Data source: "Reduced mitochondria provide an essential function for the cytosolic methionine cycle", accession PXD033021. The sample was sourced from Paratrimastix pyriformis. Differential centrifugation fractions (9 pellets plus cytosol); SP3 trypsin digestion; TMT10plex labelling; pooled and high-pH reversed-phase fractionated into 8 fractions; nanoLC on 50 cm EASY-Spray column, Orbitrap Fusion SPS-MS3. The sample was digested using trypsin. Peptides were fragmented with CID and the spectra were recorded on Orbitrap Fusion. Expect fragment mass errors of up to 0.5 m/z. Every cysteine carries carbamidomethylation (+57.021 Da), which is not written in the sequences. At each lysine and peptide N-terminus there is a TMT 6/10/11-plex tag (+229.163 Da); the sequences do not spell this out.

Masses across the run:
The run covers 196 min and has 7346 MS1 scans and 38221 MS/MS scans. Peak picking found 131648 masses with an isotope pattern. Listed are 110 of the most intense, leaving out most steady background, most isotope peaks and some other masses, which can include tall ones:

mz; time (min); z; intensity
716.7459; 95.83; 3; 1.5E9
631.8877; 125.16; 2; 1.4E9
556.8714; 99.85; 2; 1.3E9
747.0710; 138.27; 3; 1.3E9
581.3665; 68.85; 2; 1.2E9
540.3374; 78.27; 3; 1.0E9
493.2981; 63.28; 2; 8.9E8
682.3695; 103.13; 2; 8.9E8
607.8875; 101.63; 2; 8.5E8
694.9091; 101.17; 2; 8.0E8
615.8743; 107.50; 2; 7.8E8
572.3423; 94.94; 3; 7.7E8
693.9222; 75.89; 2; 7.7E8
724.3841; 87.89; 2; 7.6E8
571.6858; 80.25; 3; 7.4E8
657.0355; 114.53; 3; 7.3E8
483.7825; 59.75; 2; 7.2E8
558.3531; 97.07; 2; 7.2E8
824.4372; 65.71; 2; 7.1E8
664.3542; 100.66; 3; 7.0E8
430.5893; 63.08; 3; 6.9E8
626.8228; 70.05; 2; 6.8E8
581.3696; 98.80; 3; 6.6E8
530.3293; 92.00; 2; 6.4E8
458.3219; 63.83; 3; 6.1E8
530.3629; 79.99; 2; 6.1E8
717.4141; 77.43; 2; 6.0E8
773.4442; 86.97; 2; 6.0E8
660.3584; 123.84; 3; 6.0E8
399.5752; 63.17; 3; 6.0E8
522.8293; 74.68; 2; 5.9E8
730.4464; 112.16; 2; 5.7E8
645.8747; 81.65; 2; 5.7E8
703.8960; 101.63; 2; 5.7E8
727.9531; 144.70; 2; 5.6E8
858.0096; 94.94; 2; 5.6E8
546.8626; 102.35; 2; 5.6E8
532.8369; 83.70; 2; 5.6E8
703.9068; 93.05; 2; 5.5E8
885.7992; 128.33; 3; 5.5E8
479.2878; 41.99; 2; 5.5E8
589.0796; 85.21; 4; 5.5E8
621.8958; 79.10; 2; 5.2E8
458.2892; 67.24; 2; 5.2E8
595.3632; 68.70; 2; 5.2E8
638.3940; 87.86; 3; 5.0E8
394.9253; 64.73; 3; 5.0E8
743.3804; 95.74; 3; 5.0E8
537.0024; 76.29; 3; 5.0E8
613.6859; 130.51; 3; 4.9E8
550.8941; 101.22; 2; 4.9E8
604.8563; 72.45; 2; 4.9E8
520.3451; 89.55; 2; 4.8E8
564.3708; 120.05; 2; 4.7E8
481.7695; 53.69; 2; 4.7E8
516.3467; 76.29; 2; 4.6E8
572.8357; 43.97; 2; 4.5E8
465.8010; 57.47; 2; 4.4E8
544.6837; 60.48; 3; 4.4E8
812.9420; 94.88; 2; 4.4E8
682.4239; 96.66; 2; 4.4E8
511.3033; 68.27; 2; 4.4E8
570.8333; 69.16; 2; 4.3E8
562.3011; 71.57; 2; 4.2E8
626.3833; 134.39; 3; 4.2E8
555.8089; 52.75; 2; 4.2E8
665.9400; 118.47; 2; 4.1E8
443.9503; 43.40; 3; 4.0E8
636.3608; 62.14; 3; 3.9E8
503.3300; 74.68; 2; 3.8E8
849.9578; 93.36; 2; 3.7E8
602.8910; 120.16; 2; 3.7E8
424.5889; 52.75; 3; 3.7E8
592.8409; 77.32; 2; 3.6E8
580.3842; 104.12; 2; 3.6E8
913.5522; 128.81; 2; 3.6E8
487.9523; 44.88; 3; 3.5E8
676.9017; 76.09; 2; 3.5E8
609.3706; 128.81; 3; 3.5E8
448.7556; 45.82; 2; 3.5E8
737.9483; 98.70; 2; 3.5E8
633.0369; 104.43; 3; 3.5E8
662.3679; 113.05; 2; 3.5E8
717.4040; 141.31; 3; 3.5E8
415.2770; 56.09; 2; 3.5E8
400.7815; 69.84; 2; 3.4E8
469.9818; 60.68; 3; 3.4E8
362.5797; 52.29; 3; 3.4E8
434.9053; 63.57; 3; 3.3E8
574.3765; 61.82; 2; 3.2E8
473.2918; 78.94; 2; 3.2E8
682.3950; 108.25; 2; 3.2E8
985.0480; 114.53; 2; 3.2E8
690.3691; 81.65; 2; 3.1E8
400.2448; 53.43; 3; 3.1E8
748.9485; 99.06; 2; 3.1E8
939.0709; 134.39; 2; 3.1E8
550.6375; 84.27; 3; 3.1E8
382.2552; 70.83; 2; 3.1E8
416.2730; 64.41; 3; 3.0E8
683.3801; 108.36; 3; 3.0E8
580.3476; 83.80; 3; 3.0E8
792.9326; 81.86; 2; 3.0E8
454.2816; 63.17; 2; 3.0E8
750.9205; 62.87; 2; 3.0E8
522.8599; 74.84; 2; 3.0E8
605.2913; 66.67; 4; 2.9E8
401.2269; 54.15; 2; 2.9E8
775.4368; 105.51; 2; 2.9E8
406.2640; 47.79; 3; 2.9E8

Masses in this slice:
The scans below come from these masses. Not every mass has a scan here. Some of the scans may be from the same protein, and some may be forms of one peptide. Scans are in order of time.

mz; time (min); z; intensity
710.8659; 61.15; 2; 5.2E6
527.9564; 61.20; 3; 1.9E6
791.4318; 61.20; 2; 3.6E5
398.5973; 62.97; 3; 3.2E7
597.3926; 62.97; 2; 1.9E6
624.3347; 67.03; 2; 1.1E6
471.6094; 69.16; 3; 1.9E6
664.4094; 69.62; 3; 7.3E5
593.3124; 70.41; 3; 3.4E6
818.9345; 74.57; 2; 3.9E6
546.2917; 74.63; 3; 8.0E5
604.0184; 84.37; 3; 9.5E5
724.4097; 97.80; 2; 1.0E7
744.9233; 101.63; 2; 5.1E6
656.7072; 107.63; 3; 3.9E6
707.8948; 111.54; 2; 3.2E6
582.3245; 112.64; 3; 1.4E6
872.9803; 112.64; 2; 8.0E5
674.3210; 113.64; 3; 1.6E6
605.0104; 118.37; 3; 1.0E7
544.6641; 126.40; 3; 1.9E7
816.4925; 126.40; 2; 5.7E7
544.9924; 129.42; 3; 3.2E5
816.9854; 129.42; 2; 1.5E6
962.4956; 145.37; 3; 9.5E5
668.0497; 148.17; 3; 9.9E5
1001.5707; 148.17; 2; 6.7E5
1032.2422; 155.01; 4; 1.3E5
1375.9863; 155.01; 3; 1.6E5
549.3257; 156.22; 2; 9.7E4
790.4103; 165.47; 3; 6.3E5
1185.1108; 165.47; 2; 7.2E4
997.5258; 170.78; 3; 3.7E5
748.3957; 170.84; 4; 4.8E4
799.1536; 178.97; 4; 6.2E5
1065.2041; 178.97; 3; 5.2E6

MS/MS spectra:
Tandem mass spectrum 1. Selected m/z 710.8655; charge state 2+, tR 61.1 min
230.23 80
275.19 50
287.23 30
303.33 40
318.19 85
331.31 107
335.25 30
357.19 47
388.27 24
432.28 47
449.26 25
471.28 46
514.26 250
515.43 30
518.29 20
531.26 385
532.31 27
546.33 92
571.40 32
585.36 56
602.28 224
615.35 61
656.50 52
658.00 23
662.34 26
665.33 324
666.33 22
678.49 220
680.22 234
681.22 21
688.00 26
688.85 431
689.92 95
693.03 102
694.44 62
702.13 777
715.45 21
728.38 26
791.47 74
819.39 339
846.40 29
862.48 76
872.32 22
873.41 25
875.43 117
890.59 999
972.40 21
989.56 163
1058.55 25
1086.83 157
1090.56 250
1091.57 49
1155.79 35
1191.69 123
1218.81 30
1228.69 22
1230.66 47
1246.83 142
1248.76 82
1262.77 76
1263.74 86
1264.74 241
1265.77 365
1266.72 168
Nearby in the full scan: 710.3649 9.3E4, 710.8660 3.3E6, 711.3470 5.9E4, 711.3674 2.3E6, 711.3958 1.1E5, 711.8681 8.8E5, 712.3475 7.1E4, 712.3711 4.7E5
Best candidate: unknown

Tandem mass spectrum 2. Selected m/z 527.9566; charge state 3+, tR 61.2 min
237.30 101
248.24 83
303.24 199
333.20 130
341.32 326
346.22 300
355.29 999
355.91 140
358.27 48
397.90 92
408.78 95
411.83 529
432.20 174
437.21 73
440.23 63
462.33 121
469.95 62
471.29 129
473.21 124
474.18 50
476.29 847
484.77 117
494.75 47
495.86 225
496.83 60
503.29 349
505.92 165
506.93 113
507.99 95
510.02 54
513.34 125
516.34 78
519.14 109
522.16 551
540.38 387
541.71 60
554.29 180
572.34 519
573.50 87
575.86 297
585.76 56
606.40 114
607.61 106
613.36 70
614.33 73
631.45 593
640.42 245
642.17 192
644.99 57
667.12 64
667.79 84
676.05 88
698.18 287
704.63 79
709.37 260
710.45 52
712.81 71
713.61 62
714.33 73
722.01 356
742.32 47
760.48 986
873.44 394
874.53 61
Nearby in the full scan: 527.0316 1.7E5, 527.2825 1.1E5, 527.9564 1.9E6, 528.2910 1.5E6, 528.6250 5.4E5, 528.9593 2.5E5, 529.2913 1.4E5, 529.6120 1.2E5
Best candidate: GALTHLEQAEAGR [almost certain, 99%]
Protein: Pre-rRNA-processing protein RIX1 N-terminal domain-containing protein (PAPYR_251, A0ABQ8UVU8)
Ions assigned: b(5)^2+ 355.29; y(7) 760.48; b(7)^2+ 476.29; y(6) or b(10)-18^2+ 631.45; parent-18^3+ 522.16; b(6)^2+ 411.83; b(4) 572.34; y(8) 873.44; b(8)^2+ 540.38; y(5) 503.29; b(9)^2+ 575.86; b(5) 709.37; b(10)^2+ 640.42; y(3) 303.24; b(4)-18 554.29; y(4) 432.20; y(9)^2+ 505.92; b(3) 471.29; b(11)^2+ 676.05; b(4) iso1 573.50; b(12)^2+ 704.63; y(8)^2+ 437.21; y(6)-17 614.33; y(8) iso1 874.53; b(5) iso1 710.45; b(2) 358.27; y(7)-18 742.32

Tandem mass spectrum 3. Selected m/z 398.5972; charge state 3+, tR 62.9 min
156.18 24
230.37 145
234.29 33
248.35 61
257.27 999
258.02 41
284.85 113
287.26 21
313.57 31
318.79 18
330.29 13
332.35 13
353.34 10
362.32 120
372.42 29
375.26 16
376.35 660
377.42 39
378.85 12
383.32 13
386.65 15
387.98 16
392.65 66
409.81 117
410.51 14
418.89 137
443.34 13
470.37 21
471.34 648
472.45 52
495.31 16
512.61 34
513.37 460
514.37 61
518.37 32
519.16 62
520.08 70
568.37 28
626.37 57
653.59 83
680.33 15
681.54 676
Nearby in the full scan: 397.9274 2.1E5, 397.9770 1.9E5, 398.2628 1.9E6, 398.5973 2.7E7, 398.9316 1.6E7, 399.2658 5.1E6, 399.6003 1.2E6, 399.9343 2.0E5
Best candidate: GLAPLHK [almost certain, 99%]
Protein: Coronin (PAPYR_8225, A0ABQ8UB24)
Ions assigned: y(2)^2+ 257.27; b(5) 681.54; y(1) 376.35; b(3) 471.34; y(2) 513.37; y(4)^2+ 362.32; b(6)^2+ 409.81; b(4)^2+ 284.85; y(2) iso1 514.37; y(3) 626.37; b(3) iso1 472.45; y(1) iso1 377.42; b(4) 568.37; b(1) 287.26

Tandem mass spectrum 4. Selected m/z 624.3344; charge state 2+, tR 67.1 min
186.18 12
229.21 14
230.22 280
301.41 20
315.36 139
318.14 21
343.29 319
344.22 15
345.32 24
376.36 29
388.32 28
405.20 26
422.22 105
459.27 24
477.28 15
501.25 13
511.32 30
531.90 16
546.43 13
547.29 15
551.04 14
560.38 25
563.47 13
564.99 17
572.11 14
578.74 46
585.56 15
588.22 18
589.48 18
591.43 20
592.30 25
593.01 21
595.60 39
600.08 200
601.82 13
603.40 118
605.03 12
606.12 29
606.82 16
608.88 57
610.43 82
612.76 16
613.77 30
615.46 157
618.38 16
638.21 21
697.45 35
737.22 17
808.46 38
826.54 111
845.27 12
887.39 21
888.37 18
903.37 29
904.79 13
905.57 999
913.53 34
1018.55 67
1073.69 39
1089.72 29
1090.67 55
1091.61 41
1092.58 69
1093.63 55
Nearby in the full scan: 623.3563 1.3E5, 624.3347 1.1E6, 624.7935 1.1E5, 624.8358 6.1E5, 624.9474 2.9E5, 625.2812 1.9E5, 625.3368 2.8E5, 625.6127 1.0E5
Best candidate: LPAVSESCR [almost certain, 99%]
Protein: Pre-rRNA-processing protein RIX1 N-terminal domain-containing protein (PAPYR_251, A0ABQ8UVU8)
Ions assigned: y(8) 905.57; b(1) 343.29; parent-18^2+ 615.46; a(1) 315.36; b(6) 826.54; y(3) 422.22; b(4) 610.43; b(8) 1073.69; b(5) 697.45; b(7) 913.53; b(3) 511.32; y(3)-17 405.20; y(5) 638.21; y(8)-18 887.39; y(2)-17 318.14

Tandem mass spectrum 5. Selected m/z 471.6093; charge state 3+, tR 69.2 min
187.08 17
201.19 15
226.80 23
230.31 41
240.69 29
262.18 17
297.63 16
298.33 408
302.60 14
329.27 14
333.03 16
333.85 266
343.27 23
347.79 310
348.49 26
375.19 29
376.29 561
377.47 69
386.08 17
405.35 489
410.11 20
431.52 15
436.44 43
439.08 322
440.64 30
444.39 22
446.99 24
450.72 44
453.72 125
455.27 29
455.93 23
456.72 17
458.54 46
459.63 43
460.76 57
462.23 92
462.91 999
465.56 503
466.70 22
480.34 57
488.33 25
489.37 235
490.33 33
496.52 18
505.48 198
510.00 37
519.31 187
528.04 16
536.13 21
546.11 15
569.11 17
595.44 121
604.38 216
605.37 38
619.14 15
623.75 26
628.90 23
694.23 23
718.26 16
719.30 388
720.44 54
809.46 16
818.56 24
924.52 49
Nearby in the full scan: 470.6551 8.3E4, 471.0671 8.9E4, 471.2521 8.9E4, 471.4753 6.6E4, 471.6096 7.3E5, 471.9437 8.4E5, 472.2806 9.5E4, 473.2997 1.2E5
Best candidate: IHDVDDIK [almost certain, 99%]
Protein: DNA mismatch repair protein MutS (PAPYR_760, A0ABQ8UV48)
Ions assigned: b(6)^2+ 462.91; y(1) 376.29; parent-18^3+ 465.56; b(5)^2+ 405.35; b(3)^2+ 298.33; y(4) 719.30; b(4)^2+ 347.79; y(2) 489.37; y(3) 604.38; b(7)^2+ 519.31; b(6)-18^2+ 453.72; b(3) 595.44; b(2)-18 462.23; y(1) iso1 377.47; b(2) 480.34; y(4) iso1 720.44; b(6) 924.52; y(3) iso1 605.37; y(2) iso1 490.33; b(2)^2+ 240.69; y(5) 818.56; b(1) 343.27; b(5) 809.46

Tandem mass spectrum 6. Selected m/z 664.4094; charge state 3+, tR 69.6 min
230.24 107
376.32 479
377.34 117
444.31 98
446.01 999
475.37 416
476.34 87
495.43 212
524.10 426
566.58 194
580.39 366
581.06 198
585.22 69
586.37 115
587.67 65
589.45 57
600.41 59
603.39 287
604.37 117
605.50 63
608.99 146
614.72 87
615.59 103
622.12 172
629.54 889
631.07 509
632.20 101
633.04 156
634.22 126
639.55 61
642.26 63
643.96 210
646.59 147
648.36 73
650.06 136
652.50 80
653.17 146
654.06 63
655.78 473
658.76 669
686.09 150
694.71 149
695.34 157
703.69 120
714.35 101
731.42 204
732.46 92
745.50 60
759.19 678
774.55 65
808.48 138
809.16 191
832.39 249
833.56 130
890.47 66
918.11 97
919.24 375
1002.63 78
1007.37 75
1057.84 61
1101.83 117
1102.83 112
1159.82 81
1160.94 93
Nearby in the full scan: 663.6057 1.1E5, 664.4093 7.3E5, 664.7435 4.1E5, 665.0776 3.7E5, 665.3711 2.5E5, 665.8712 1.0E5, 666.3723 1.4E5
Best candidate: KSTDVGLTQQVK [almost certain, 99%]
Protein: DExH-box ATP-dependent RNA helicase DExH14 (PAPYR_865, A0ABQ8UVX9)
Ions assigned: b(4)^2+ 446.01; b(10)^2+ 759.19; parent-18^3+ 658.76; b(8)^2+ 631.07; y(1) 376.32; b(6)^2+ 524.10; y(2) 475.37; b(7)^2+ 580.39; y(3) 603.39; y(5) 832.39; b(5)^2+ 495.43; y(4) 731.42; b(9)^2+ 695.34; b(9)-18^2+ 686.09; y(9)^2+ 608.99; b(11)^2+ 808.48; y(5) iso1 833.56; y(3) iso1 604.37; y(1) iso1 377.34; y(3)-17 586.37; y(4) iso1 732.46; y(2) iso1 476.34; b(7) 1159.82; y(7) 1002.63; b(4) 890.47

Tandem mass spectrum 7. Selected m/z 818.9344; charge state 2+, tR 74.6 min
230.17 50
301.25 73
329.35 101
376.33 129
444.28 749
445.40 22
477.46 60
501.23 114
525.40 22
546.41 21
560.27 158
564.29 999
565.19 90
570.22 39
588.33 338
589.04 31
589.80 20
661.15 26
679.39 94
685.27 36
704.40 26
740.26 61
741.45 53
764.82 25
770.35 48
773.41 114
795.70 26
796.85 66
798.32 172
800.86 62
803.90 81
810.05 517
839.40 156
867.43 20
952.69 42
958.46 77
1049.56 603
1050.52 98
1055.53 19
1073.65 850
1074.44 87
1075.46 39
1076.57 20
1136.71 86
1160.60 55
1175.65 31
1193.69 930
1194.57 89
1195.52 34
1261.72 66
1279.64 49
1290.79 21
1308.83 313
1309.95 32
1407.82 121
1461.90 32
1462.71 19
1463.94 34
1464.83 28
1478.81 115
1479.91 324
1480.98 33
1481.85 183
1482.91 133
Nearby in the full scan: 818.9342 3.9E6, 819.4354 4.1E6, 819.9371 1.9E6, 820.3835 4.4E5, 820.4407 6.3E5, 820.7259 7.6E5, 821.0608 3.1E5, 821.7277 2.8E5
Best candidate: VDGSPICDSTK [almost certain, 99%]
Protein: Galectin (PAPYR_8067, A0ABQ8UE05)
Ions assigned: y(3) 564.29; y(9) 1193.69; b(8) 1073.65; b(2) 444.28; y(7) 1049.56; parent-18^2+ 810.05; b(4) 588.33; y(10) 1308.83; b(6) 798.32; a(4) 560.27; y(5) 839.40; y(1) 376.33; b(3) 501.23; b(1) 329.35; y(7) iso1 1050.52; y(4) 679.39; y(3) iso1 565.19; y(9) iso1 1194.57; y(8) 1136.71; b(7) 958.46; a(1) 301.25; b(10) 1261.72; y(2) 477.46; b(9) 1160.60; y(6) 952.69; b(4)-18 570.22; b(5) 685.27; y(10) iso1 1309.95; y(9)-18 1175.65; b(2) iso1 445.40; y(7)^2+ 525.40; y(10)-18 1290.79; y(3)-18 546.41; b(8)-18 1055.53

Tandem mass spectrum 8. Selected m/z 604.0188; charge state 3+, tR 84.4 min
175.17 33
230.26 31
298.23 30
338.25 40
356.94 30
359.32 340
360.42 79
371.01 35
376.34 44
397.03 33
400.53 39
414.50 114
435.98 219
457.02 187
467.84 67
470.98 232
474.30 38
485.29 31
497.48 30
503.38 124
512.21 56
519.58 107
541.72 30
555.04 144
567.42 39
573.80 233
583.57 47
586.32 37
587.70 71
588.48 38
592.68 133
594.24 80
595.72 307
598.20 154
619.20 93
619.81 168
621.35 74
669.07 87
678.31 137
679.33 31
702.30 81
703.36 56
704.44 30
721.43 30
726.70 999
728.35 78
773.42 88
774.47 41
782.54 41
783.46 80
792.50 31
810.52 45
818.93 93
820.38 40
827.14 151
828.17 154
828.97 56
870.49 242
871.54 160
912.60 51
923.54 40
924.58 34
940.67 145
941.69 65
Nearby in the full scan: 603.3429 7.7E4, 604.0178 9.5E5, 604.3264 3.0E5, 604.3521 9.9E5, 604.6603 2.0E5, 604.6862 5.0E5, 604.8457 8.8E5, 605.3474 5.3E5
Best candidate: VRPSASLPAEVDLAR [almost certain, 99%]
Protein: Caspase recruitment domain-containing protein 6 (PAPYR_1984, A0ABQ8USW0)
Ions assigned: b(12)^2+ 726.70; y(3) 359.32; y(8) 870.49; b(7)^2+ 470.98; y(8)^2+ 435.98; b(10)^2+ 619.81; y(8) iso1 871.54; parent-18^3+ 598.20; b(7) 940.67; b(9)^2+ 555.04; b(6)^2+ 414.50; b(8)^2+ 519.58; b(14)^2+ 818.93; y(7) 773.42; b(11)^2+ 669.07; y(6) 702.30; y(3) iso1 360.42; b(7) iso1 941.69; b(6)-17 810.52; y(7) iso1 774.47; y(4) 474.30; y(1) 175.17; b(2) 485.29

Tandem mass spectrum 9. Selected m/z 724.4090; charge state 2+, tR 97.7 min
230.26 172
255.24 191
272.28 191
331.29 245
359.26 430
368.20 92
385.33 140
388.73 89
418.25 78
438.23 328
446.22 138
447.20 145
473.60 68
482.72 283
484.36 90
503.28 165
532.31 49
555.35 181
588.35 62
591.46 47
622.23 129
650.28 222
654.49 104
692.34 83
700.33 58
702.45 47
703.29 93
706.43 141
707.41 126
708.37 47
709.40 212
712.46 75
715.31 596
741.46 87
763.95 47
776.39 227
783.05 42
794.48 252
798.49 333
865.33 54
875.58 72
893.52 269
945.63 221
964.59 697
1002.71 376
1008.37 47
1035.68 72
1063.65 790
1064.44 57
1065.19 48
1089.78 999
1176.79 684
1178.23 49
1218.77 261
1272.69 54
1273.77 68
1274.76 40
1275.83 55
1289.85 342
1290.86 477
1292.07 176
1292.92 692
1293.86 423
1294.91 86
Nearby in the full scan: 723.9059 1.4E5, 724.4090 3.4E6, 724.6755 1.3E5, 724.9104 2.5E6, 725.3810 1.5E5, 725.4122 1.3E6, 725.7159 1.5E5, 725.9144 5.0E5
Best candidate: ESGFGSVAVLPR [almost certain, 99%]
Protein: Coronin (PAPYR_8225, A0ABQ8UB24)
Ions assigned: y(11) 1089.78; b(9) 1063.65; b(8) 964.59; b(10) 1176.79; parent-18^2+ 715.31; b(1) 359.26; y(10) 1002.71; y(8) 798.49; b(7) 893.52; b(6) 794.48; a(1) 331.29; b(6)-18 776.39; b(4) 650.28; y(9) 945.63; y(2)-17 255.24; y(2) 272.28; y(5) 555.35; b(3) 503.28; y(3) 385.33; b(2) 446.22; b(5) 707.41; y(6) 654.49; y(4) 484.36; y(7) 741.46; a(2) 418.25; b(7)-18 875.58; a(9) 1035.68; y(9)^2+ 473.60; b(11) 1273.77; b(5) iso1 708.37; b(11) iso1 1274.76

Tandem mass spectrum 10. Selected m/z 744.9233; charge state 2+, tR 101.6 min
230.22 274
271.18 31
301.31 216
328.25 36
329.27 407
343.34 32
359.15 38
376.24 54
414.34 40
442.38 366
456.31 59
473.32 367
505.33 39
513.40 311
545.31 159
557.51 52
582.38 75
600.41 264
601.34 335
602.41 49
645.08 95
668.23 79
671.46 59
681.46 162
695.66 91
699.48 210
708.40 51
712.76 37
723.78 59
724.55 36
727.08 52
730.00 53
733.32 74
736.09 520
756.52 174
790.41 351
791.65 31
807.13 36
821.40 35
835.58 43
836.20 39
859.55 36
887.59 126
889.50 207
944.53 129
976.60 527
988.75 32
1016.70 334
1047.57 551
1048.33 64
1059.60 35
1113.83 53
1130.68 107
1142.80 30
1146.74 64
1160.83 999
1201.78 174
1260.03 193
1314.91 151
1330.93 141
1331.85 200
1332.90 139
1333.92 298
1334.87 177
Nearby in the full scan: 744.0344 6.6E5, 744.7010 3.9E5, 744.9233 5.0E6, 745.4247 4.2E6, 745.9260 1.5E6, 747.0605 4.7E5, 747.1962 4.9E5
Best candidate: VLASVGMENAIR [almost certain, 99%]
Protein: Coronin (PAPYR_8225, A0ABQ8UB24)
Ions assigned: y(11) 1160.83; y(10) 1047.57; y(9) 976.60; parent-18^2+ 736.09; b(1) 329.27; y(4) 473.32; b(2) 442.38; y(7) 790.41; b(8) 1016.70; b(3) 513.40; b(4) 600.41; a(1) 301.31; b(5) 699.48; y(8) 889.50; b(10) 1201.78; b(6) 756.52; b(5)-18 681.46; b(11) 1314.91; b(7) 887.59; b(9) 1130.68; b(4)-18 582.38; y(6) 733.32; y(4)-17 456.31; a(5) 671.46; y(5) 602.41; a(2) 414.34; y(3) 359.15; a(7) 859.55; y(2)-17 271.18

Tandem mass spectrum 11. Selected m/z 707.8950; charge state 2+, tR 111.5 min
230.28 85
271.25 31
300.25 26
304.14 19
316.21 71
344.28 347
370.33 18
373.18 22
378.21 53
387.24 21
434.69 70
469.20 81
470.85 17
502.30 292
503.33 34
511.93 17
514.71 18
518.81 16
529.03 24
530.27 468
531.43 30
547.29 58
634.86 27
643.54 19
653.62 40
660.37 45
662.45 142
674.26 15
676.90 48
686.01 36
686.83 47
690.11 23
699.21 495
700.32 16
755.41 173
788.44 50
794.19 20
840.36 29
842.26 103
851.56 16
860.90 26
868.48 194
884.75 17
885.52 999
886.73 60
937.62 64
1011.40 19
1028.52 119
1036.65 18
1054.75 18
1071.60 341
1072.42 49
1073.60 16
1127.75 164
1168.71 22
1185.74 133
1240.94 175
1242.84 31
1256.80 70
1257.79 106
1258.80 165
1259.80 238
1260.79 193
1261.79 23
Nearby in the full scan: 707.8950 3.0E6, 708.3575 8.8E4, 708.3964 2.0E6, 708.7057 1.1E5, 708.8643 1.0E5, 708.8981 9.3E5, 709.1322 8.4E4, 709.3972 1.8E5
Best candidate: NWPQLCVLR [almost certain, 99%]
Protein: DNA mismatch repair protein MutS (PAPYR_760, A0ABQ8UV48)
Ions assigned: y(7) 885.52; parent-18^2+ 699.21; b(2) 530.27; b(1) 344.28; y(8) 1071.60; a(2) 502.30; b(5) 868.48; b(4) 755.41; b(7) 1127.75; b(6) 1028.52; a(1) 316.21; y(4) 547.29; y(6) 788.44; y(8) iso1 1072.42; y(5) 660.37; y(2)-17 271.25; b(2) iso1 531.43; y(3) 387.24

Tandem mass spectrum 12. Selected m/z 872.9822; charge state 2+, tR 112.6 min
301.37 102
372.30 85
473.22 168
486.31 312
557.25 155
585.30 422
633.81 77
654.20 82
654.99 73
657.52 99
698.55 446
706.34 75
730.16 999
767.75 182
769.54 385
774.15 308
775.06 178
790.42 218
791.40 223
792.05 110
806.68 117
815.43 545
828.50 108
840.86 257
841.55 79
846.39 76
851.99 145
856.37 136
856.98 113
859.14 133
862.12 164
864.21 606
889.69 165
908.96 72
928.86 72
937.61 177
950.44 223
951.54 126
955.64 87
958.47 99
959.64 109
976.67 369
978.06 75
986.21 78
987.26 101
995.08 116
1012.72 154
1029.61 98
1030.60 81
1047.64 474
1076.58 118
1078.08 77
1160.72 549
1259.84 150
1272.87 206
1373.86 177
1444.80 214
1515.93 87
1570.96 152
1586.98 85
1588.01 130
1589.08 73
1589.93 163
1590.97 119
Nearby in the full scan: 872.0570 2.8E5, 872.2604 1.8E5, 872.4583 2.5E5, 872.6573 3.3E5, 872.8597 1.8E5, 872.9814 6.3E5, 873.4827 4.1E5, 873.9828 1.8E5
Compared with scan 10, the neutral mass is about 256.12 Da heavier. Shared peaks include scan 10's y(4), y(7), y(8), y(9), y(10) and y(11). Shifted by that mass: scan 10's b(1) to 585.30 (b(4) here), b(2) to 698.55 (b(5) here), b(3) to 769.54 (b(6) here), b(4) to 856.37 (b(7) here), b(5) to 955.64 (b(8) here).
Best candidate: AANVLASVGMENAIR [almost certain, 99%]
Protein: Coronin (PAPYR_8225, A0ABQ8UB24)
Ions assigned: parent-18^2+ 864.21; y(11) 1160.72; y(10) 1047.64; b(5) 698.55; b(4) 585.30; b(6) 769.54; y(9) 976.67; b(3) 486.31; y(7) 790.42; y(14) 1444.80; b(11) 1272.87; y(13) 1373.86; b(8)-18 937.61; y(4) 473.22; y(8) 889.69; b(9) 1012.72; b(14) 1570.96; y(12) 1259.84; b(7) 856.37; y(9)-17 959.64; b(1) 301.37; y(10)-18 1029.61; b(8) 955.64; b(2) 372.30; y(10)-18 iso1 1030.60

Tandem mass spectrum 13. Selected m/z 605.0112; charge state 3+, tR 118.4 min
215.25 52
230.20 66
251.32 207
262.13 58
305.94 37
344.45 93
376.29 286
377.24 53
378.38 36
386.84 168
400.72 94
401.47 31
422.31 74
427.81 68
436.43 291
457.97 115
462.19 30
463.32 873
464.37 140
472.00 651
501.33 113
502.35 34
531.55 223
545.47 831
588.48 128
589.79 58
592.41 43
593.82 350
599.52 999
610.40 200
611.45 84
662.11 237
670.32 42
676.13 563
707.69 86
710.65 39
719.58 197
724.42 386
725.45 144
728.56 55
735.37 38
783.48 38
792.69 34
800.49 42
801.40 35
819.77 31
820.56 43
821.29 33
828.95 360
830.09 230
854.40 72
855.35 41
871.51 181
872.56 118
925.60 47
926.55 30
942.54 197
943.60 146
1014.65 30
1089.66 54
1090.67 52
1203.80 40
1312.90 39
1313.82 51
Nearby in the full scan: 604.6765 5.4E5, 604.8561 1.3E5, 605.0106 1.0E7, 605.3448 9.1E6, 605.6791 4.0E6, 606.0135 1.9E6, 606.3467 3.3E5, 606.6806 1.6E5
Best candidate: RDWIAAFNFSK [almost certain, 99%]
Protein: Coronin (PAPYR_8225, A0ABQ8UB24)
Ions assigned: y(2) 463.32; b(7)^2+ 545.47; y(6)^2+ or b(6)^2+ 472.00; b(9)^2+ 676.13; y(4) 724.42; b(8)-18^2+ or b(8)-17^2+ 593.82; y(5)^2+ or b(5)^2+ 436.43; y(1) 376.29; b(2)^2+ 251.32; y(3) 610.40; b(10)^2+ 719.58; y(6) or b(6) 942.54; y(5) or b(5) 871.51; y(4) iso1 725.45; y(2) iso1 464.37; b(2) 501.33; b(4)^2+ 400.72; b(3)^2+ 344.45; y(3) iso1 611.45; b(7) 1089.66; y(1) iso1 377.24; y(3)-18 592.41; b(3)-17 670.32; b(4) 800.49; b(8) 1203.80; b(4)-17 783.48; y(3)^2+ 305.94; b(2) iso1 502.35

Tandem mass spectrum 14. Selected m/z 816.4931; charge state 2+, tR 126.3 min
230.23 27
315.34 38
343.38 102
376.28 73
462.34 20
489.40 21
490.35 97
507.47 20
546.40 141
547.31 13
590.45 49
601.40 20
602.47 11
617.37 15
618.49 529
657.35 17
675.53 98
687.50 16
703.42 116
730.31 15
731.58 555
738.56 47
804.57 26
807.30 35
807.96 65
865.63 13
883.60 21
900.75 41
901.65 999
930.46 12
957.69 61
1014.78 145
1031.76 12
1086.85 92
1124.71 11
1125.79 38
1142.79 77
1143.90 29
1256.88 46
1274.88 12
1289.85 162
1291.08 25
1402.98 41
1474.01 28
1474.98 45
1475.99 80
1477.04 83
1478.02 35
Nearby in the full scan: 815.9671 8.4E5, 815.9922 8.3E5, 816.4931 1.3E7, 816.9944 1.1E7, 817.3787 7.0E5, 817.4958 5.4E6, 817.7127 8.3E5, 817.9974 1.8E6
Best candidate: LFQIPEEGLK [almost certain, 99%]
Protein: Coronin (PAPYR_8225, A0ABQ8UB24)
Ions assigned: y(6) 901.65; b(4) 731.58; b(3) 618.49; y(9) 1289.85; y(7) 1014.78; y(3) 546.40; b(1) 343.38; y(4) 675.53; b(2) 490.35; b(7) 1086.85; y(8) 1142.79; y(1) 376.28; b(6) 957.69; a(3) 590.45; b(9) 1256.88; a(1) 315.34; y(8) iso1 1143.90; y(5) 804.57; y(2) 489.40; y(6)-18 883.60; b(3)-17 601.40; y(3) iso1 547.31

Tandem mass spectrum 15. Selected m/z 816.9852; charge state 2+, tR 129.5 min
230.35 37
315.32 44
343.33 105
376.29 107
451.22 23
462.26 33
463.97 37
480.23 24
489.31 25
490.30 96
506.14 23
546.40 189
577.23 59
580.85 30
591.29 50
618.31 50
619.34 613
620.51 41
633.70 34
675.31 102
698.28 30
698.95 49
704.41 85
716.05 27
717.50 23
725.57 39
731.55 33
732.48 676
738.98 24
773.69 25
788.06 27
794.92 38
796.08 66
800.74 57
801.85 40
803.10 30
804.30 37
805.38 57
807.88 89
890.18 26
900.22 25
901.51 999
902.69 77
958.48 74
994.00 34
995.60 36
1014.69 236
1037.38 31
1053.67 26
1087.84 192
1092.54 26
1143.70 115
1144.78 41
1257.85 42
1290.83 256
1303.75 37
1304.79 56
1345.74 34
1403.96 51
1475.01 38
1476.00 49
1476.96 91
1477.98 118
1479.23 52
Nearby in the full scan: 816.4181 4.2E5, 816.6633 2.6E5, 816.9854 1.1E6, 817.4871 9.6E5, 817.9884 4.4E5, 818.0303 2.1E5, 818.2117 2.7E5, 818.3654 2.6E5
Against scan 14, this peptide measures about 0.98 Da heavier. Recurring here: scan 14's b(1), b(2), y(1), y(2), y(3), y(4), y(6) and y(7).
Best candidate: LFQ[Deamidated]IPEEGLK [almost certain, 99%]
Protein: Coronin (PAPYR_8225, A0ABQ8UB24)
Ions assigned: y(6) 901.51; b(4) 732.48; b(3) 619.34; y(9) 1290.83; y(7) 1014.69; y(3) 546.40; y(8) 1143.70; y(1) 376.29; b(1) 343.33; y(4) 675.31; b(2) 490.30; parent-18^2+ 807.88; a(4) 704.41; y(6) iso1 902.69; b(6) 958.48; a(1) 315.32; b(9) 1257.85; b(3) iso1 620.51; y(8) iso1 1144.78; a(2) 462.26; y(2) 489.31

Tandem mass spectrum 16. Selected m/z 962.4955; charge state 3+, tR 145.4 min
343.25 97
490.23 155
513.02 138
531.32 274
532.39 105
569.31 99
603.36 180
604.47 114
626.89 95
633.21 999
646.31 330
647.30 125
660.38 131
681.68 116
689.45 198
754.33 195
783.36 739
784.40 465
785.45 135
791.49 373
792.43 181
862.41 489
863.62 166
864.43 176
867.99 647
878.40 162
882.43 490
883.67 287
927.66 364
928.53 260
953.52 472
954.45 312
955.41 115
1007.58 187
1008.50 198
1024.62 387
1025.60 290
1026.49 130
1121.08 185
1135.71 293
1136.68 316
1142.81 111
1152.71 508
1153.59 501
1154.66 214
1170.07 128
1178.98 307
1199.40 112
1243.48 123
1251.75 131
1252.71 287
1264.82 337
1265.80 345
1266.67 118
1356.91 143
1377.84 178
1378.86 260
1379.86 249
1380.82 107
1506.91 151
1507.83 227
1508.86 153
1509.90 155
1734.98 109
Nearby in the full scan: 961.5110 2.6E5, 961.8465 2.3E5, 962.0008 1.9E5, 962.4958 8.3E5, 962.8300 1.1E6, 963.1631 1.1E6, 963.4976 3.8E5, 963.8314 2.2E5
Best candidate: LFLGMSEQELEQVQAAVHDENLR [almost certain, 99%]
Protein: DExH-box ATP-dependent RNA helicase DExH14 (PAPYR_865, A0ABQ8UVX9)
Ions assigned: y(6) 783.36; y(10) 1152.71; y(7) 882.43; y(8) 953.52; y(6) iso1 784.40; y(9) 1024.62; b(5) 791.49; b(9) 1264.82; y(5) 646.31; y(8) iso1 954.45; b(8) 1135.71; y(9) iso1 1025.60; y(4) 531.32; b(10)^2+ 689.45; b(7) 1007.58; b(5) iso1 792.43; b(3) 603.36; b(10) 1377.84; y(7)-18 864.43; b(6) 878.40; b(2) 490.23; b(11) 1506.91; y(9)^2+ 513.02; y(11) 1251.75; b(4) 660.38; y(5) iso1 647.30; y(4) iso1 532.39; b(1) 343.25

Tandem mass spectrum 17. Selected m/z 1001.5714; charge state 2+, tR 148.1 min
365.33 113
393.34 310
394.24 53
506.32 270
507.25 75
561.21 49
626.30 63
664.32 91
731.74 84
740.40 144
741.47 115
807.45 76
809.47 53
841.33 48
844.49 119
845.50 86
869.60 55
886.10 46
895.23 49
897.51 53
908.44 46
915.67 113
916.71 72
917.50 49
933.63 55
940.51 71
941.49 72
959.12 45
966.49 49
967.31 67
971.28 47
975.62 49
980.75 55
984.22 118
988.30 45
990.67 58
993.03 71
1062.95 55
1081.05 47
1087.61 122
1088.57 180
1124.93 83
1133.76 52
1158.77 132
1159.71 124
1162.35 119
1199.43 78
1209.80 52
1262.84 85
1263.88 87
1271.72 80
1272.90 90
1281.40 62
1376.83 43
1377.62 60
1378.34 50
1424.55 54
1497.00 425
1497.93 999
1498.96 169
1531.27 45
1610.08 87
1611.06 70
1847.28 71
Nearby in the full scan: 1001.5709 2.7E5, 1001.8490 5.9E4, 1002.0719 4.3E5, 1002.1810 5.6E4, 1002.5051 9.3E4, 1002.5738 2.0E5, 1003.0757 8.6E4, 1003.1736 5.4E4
Best candidate: YLPQLAFAEGGPGALLR [almost certain, 99%]
Protein: DExH-box ATP-dependent RNA helicase DExH14 (PAPYR_865, A0ABQ8UVX9)
Ions assigned: y(15) 1497.00; b(1) 393.34; b(2) 506.32; y(8) 740.40; y(12) 1158.77; y(11) 1087.61; b(5) 844.49; b(6) 915.67; a(1) 365.33; y(16) 1610.08; b(9) 1262.84; b(4) 731.74; y(13) 1271.72; b(2) iso1 507.25; b(6) iso1 916.71; y(10) 940.51; y(16) iso1 1611.06; y(9) 869.60; b(7) 1062.95; b(6)-18 897.51; b(1) iso1 394.24; b(8) 1133.76; b(11) 1376.83

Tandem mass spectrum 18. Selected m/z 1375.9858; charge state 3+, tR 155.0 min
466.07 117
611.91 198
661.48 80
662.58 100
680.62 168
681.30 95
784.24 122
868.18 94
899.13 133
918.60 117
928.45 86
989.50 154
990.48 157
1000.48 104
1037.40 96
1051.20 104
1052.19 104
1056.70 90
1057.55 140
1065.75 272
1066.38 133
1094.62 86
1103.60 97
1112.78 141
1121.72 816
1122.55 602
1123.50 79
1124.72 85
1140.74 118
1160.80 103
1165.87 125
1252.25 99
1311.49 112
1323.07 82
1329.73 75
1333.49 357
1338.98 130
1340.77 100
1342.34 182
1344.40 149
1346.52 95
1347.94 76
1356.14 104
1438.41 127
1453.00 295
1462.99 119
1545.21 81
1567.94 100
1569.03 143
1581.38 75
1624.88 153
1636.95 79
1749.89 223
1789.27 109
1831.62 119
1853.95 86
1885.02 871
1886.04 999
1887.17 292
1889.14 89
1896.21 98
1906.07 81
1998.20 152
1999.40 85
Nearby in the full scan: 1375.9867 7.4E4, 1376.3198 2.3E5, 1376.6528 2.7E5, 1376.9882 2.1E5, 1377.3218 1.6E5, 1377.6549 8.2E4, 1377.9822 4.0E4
Best candidate: HLEAPFSQTVIDQTGSGMIPYYDEDLSCLYFGSR [highly likely, 90%]
Protein: Coronin (PAPYR_8225, A0ABQ8UB24)
Ions assigned: y(15) iso1 1886.04; y(15) 1885.02; b(19)^2+ or b(8)-18 1121.72; b(22)^2+ 1333.49; b(11) 1453.00; b(4) 680.62; y(8) 989.50; y(13) 1624.88; b(17) 1998.20; b(19)-18^2+ 1112.78; b(14)^2+ 899.13; y(20)^2+ 1165.87; b(4)-18 662.58; b(12) 1567.94; b(17) iso1 1999.40; y(11)-17 1329.73

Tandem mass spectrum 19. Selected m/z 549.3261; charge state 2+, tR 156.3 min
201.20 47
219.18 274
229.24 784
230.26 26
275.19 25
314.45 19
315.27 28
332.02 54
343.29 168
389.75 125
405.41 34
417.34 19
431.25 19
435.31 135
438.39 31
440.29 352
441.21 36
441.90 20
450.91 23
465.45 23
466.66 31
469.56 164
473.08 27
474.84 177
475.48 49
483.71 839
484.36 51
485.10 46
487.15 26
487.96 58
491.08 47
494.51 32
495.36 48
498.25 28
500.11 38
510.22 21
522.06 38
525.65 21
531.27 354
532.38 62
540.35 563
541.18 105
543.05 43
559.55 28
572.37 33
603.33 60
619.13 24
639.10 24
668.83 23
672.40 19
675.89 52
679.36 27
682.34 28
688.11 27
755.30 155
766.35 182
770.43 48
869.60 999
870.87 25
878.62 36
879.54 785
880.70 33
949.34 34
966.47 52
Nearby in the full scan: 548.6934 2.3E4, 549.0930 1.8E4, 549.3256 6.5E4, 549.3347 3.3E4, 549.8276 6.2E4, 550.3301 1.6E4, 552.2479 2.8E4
Best candidate: LPYYLSL [almost certain, 99%]
Protein: DExH-box ATP-dependent RNA helicase DExH14 (PAPYR_865, A0ABQ8UVX9)
Ions assigned: b(5) 879.54; parent-18^2+ 540.35; b(2) 440.29; y(2) 219.18; b(4) 766.35; b(1) 343.29; y(6) 755.30; b(3) 603.33; b(6) 966.47; y(4) 495.36; b(2) iso1 441.21; b(5) iso1 880.70; a(1) 315.27

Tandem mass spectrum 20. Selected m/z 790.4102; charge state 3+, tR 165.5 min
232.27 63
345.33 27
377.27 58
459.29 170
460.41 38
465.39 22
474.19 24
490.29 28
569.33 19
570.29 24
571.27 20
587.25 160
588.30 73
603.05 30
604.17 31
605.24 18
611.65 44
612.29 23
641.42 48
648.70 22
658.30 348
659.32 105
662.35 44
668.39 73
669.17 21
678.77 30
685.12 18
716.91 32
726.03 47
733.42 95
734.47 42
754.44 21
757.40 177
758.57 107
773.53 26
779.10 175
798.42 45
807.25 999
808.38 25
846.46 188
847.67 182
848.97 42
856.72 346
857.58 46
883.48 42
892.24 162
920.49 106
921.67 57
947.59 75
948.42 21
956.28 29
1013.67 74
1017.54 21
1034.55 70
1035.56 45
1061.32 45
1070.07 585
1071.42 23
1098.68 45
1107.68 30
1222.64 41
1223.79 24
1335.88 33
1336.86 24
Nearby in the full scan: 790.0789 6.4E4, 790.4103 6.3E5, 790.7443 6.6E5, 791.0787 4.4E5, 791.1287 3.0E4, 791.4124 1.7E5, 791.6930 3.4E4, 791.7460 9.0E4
Best candidate: VDAFALTCDLNYVAQNLGR [almost certain, 99%]
Protein: DExH-box ATP-dependent RNA helicase DExH14 (PAPYR_865, A0ABQ8UVX9)
Ions assigned: b(12)^2+ 807.25; y(6) 658.30; b(13)^2+ 856.72; b(6) 846.46; y(7) 757.40; y(4) 459.29; b(14)^2+ 892.24; y(5) 587.25; y(7) iso1 758.57; y(8) 920.49; y(6) iso1 659.32; b(5) 733.42; b(7) 947.59; y(5) iso1 588.30; b(10)^2+ 668.39; y(9) 1034.55; y(2) 232.27; y(8) iso1 921.67; y(6)-17 641.42; y(9) iso1 1035.56; b(4) 662.35; b(5) iso1 734.47; b(9) 1222.64; y(4) iso1 460.41; b(8) 1107.68; y(3) 345.33; y(5)-17 570.29; b(9) iso1 1223.79; y(9)-17 1017.54; b(7) iso1 948.42; y(5)-18 569.33

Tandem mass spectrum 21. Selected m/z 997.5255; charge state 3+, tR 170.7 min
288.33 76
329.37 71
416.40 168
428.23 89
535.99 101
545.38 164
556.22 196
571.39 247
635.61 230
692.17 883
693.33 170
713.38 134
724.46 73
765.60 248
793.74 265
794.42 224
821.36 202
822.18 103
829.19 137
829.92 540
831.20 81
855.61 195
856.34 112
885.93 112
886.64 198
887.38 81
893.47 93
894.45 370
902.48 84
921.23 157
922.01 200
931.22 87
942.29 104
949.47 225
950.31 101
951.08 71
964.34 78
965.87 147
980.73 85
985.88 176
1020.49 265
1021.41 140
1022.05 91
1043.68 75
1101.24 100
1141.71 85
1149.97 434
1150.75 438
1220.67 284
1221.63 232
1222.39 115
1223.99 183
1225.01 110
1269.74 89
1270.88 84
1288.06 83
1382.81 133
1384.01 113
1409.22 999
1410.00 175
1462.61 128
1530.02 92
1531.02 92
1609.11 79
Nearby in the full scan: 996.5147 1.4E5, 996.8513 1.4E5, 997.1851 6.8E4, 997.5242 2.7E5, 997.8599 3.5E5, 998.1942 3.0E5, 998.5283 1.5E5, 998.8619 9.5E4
Best candidate: VLNPAMSQAQIFGALAEAQEFEQLR [almost certain, 99%]
Protein: DExH-box ATP-dependent RNA helicase DExH14 (PAPYR_865, A0ABQ8UVX9)
Ions assigned: b(24)^2+ 1409.22; y(5) 692.17; b(14)^2+ 829.92; b(20)^2+ 1149.97; y(10) 1220.67; y(8) 1020.49; b(12)^2+ 765.60; y(10) iso1 1221.63; y(7) 949.47; b(13)^2+ 794.42; y(6) 821.36; b(16)^2+ 922.01; b(3) 556.22; b(6) 855.61; b(21)^2+ 1223.99; y(5) iso1 693.33; y(3) 416.40; y(4) 545.38; y(8) iso1 1021.41; b(11) 1382.81; b(15)^2+ 885.93; y(6) iso1 822.18; y(7) iso1 950.31; b(8)^2+ 535.99; b(12) iso1 1531.02; b(12) 1530.02; b(10) 1269.74; b(9) 1141.71; b(10) iso1 1270.88; b(22)^2+ 1288.06; y(2) 288.33; b(5) 724.46; b(1) 329.37

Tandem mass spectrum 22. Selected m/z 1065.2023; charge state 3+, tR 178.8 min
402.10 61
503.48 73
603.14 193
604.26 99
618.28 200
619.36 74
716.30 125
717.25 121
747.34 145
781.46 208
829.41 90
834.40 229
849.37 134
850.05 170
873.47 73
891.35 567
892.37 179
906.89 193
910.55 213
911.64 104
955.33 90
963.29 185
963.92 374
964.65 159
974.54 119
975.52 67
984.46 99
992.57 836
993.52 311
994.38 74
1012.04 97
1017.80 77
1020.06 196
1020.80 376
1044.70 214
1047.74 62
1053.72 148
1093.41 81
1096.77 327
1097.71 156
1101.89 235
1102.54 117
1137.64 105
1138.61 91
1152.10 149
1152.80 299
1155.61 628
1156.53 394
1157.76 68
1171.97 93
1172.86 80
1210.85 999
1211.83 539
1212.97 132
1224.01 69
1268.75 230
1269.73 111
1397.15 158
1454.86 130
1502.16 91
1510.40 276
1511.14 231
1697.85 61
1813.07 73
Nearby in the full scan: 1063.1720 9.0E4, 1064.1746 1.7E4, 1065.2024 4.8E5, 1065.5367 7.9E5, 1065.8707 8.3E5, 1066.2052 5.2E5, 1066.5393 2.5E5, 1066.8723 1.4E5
Best candidate: PILDIEWNPFNEDLLYTGSEDTNIR [almost certain, 98%]
Protein: Coronin (PAPYR_8225, A0ABQ8UB24)
Ions assigned: b(8) 1210.85; y(9) or y(17)^2+ 992.57; y(10) 1155.61; y(8) 891.35; b(8) iso1 1211.83; y(10) iso1 1156.53; b(14)^2+ 963.92; b(7) 1096.77; b(24)^2+ 1510.40; b(16)^2+ 1101.89; y(11) 1268.75; y(7) 834.40; b(6) 910.55; b(5) 781.46; y(5) 618.28; b(15)^2+ 1020.06; b(13)^2+ 906.89; y(8) iso1 892.37; b(22)^2+ 1397.15; b(7) iso1 1097.71; b(17)^2+ 1152.10; y(6) 747.34; b(12)^2+ 849.37; b(10) 1454.86; y(9)-18 974.54; y(11) iso1 1269.73; y(10)-18 1137.64; b(6) iso1 911.64; y(10)-18 iso1 1138.61; y(5) iso1 619.36; b(13) 1813.07; y(4) 503.48; y(8)-18 873.47; b(19)^2+ 1224.01; y(3) 402.10; b(12) 1697.85

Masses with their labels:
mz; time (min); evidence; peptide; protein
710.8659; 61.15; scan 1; unknown; -
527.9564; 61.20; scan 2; GALTHLEQAEAGR; Pre-rRNA-processing protein RIX1 N-terminal domain-containing protein (A0ABQ8UVU8)
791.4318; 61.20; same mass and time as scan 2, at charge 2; GALTHLEQAEAGR; Pre-rRNA-processing protein RIX1 N-terminal domain-containing protein (A0ABQ8UVU8)
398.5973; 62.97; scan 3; GLAPLHK; Coronin (A0ABQ8UB24)
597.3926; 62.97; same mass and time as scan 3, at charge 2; GLAPLHK; Coronin (A0ABQ8UB24)
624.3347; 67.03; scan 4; LPAVSESCR; Pre-rRNA-processing protein RIX1 N-terminal domain-containing protein (A0ABQ8UVU8)
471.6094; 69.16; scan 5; IHDVDDIK; DNA mismatch repair protein MutS (A0ABQ8UV48)
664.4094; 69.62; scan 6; KSTDVGLTQQVK; DExH-box ATP-dependent RNA helicase DExH14 (A0ABQ8UVX9)
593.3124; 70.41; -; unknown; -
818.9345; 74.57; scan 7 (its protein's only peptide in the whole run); VDGSPICDSTK; Galectin (A0ABQ8UE05) (rests on one peptide)
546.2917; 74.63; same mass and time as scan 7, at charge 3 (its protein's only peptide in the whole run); VDGSPICDSTK; Galectin (A0ABQ8UE05) (rests on one peptide)
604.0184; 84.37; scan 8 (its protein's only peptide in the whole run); VRPSASLPAEVDLAR; Caspase recruitment domain-containing protein 6 (A0ABQ8USW0) (rests on one peptide)
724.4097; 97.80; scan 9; ESGFGSVAVLPR; Coronin (A0ABQ8UB24)
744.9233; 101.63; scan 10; VLASVGMENAIR; Coronin (A0ABQ8UB24)
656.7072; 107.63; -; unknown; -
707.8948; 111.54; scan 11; NWPQLCVLR; DNA mismatch repair protein MutS (A0ABQ8UV48)
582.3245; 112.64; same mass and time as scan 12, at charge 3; AANVLASVGMENAIR; Coronin (A0ABQ8UB24)
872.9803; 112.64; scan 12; AANVLASVGMENAIR; Coronin (A0ABQ8UB24)
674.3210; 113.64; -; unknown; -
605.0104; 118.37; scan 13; RDWIAAFNFSK; Coronin (A0ABQ8UB24)
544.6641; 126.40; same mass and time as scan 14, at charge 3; LFQIPEEGLK; Coronin (A0ABQ8UB24)
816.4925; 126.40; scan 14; LFQIPEEGLK; Coronin (A0ABQ8UB24)
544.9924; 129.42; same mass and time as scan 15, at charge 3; LFQ[Deamidated]IPEEGLK; Coronin (A0ABQ8UB24)
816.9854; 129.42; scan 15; LFQ[Deamidated]IPEEGLK; Coronin (A0ABQ8UB24)
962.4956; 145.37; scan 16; LFLGMSEQELEQVQAAVHDENLR; DExH-box ATP-dependent RNA helicase DExH14 (A0ABQ8UVX9)
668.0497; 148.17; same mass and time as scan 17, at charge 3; YLPQLAFAEGGPGALLR; DExH-box ATP-dependent RNA helicase DExH14 (A0ABQ8UVX9)
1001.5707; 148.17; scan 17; YLPQLAFAEGGPGALLR; DExH-box ATP-dependent RNA helicase DExH14 (A0ABQ8UVX9)
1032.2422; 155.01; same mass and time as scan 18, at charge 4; HLEAPFSQTVIDQTGSGMIPYYDEDLSCLYFGSR; Coronin (A0ABQ8UB24)
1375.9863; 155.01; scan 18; HLEAPFSQTVIDQTGSGMIPYYDEDLSCLYFGSR; Coronin (A0ABQ8UB24)
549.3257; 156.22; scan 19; LPYYLSL; DExH-box ATP-dependent RNA helicase DExH14 (A0ABQ8UVX9)
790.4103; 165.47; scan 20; VDAFALTCDLNYVAQNLGR; DExH-box ATP-dependent RNA helicase DExH14 (A0ABQ8UVX9)
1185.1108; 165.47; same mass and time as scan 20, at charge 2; VDAFALTCDLNYVAQNLGR; DExH-box ATP-dependent RNA helicase DExH14 (A0ABQ8UVX9)
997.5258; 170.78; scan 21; VLNPAMSQAQIFGALAEAQEFEQLR; DExH-box ATP-dependent RNA helicase DExH14 (A0ABQ8UVX9)
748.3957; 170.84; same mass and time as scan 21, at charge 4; VLNPAMSQAQIFGALAEAQEFEQLR; DExH-box ATP-dependent RNA helicase DExH14 (A0ABQ8UVX9)
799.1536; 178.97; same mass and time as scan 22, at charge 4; PILDIEWNPFNEDLLYTGSEDTNIR; Coronin (A0ABQ8UB24)
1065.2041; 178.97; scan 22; PILDIEWNPFNEDLLYTGSEDTNIR; Coronin (A0ABQ8UB24)

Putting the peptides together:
- Scans 2 and 4: 2 peptides of Pre-rRNA-processing protein RIX1 N-terminal domain-containing protein (PAPYR_251, A0ABQ8UVU8). These scans cover residues 301-313 and 729-737 of its 953 residues.
- Scans 3, 9, 10, 12, 13, 14, 15, 18 and 22: 8 peptides of Coronin (PAPYR_8225, A0ABQ8UB24). These scans cover residues 96-107, 126-160, 186-200, 273-283, 296-329 and 360-366 of its 513 residues.
- Scans 5 and 11: 2 peptides of DNA mismatch repair protein MutS (PAPYR_760, A0ABQ8UV48). These scans cover residues 222-229 and 234-242 of its 585 residues.
- Scans 6, 16, 17, 19, 20 and 21: 6 peptides of DExH-box ATP-dependent RNA helicase DExH14 (PAPYR_865, A0ABQ8UVX9). These scans cover residues 608-619, 890-896, 1023-1047, 1092-1110, 1575-1597 and 1974-1990 of its 2067 residues.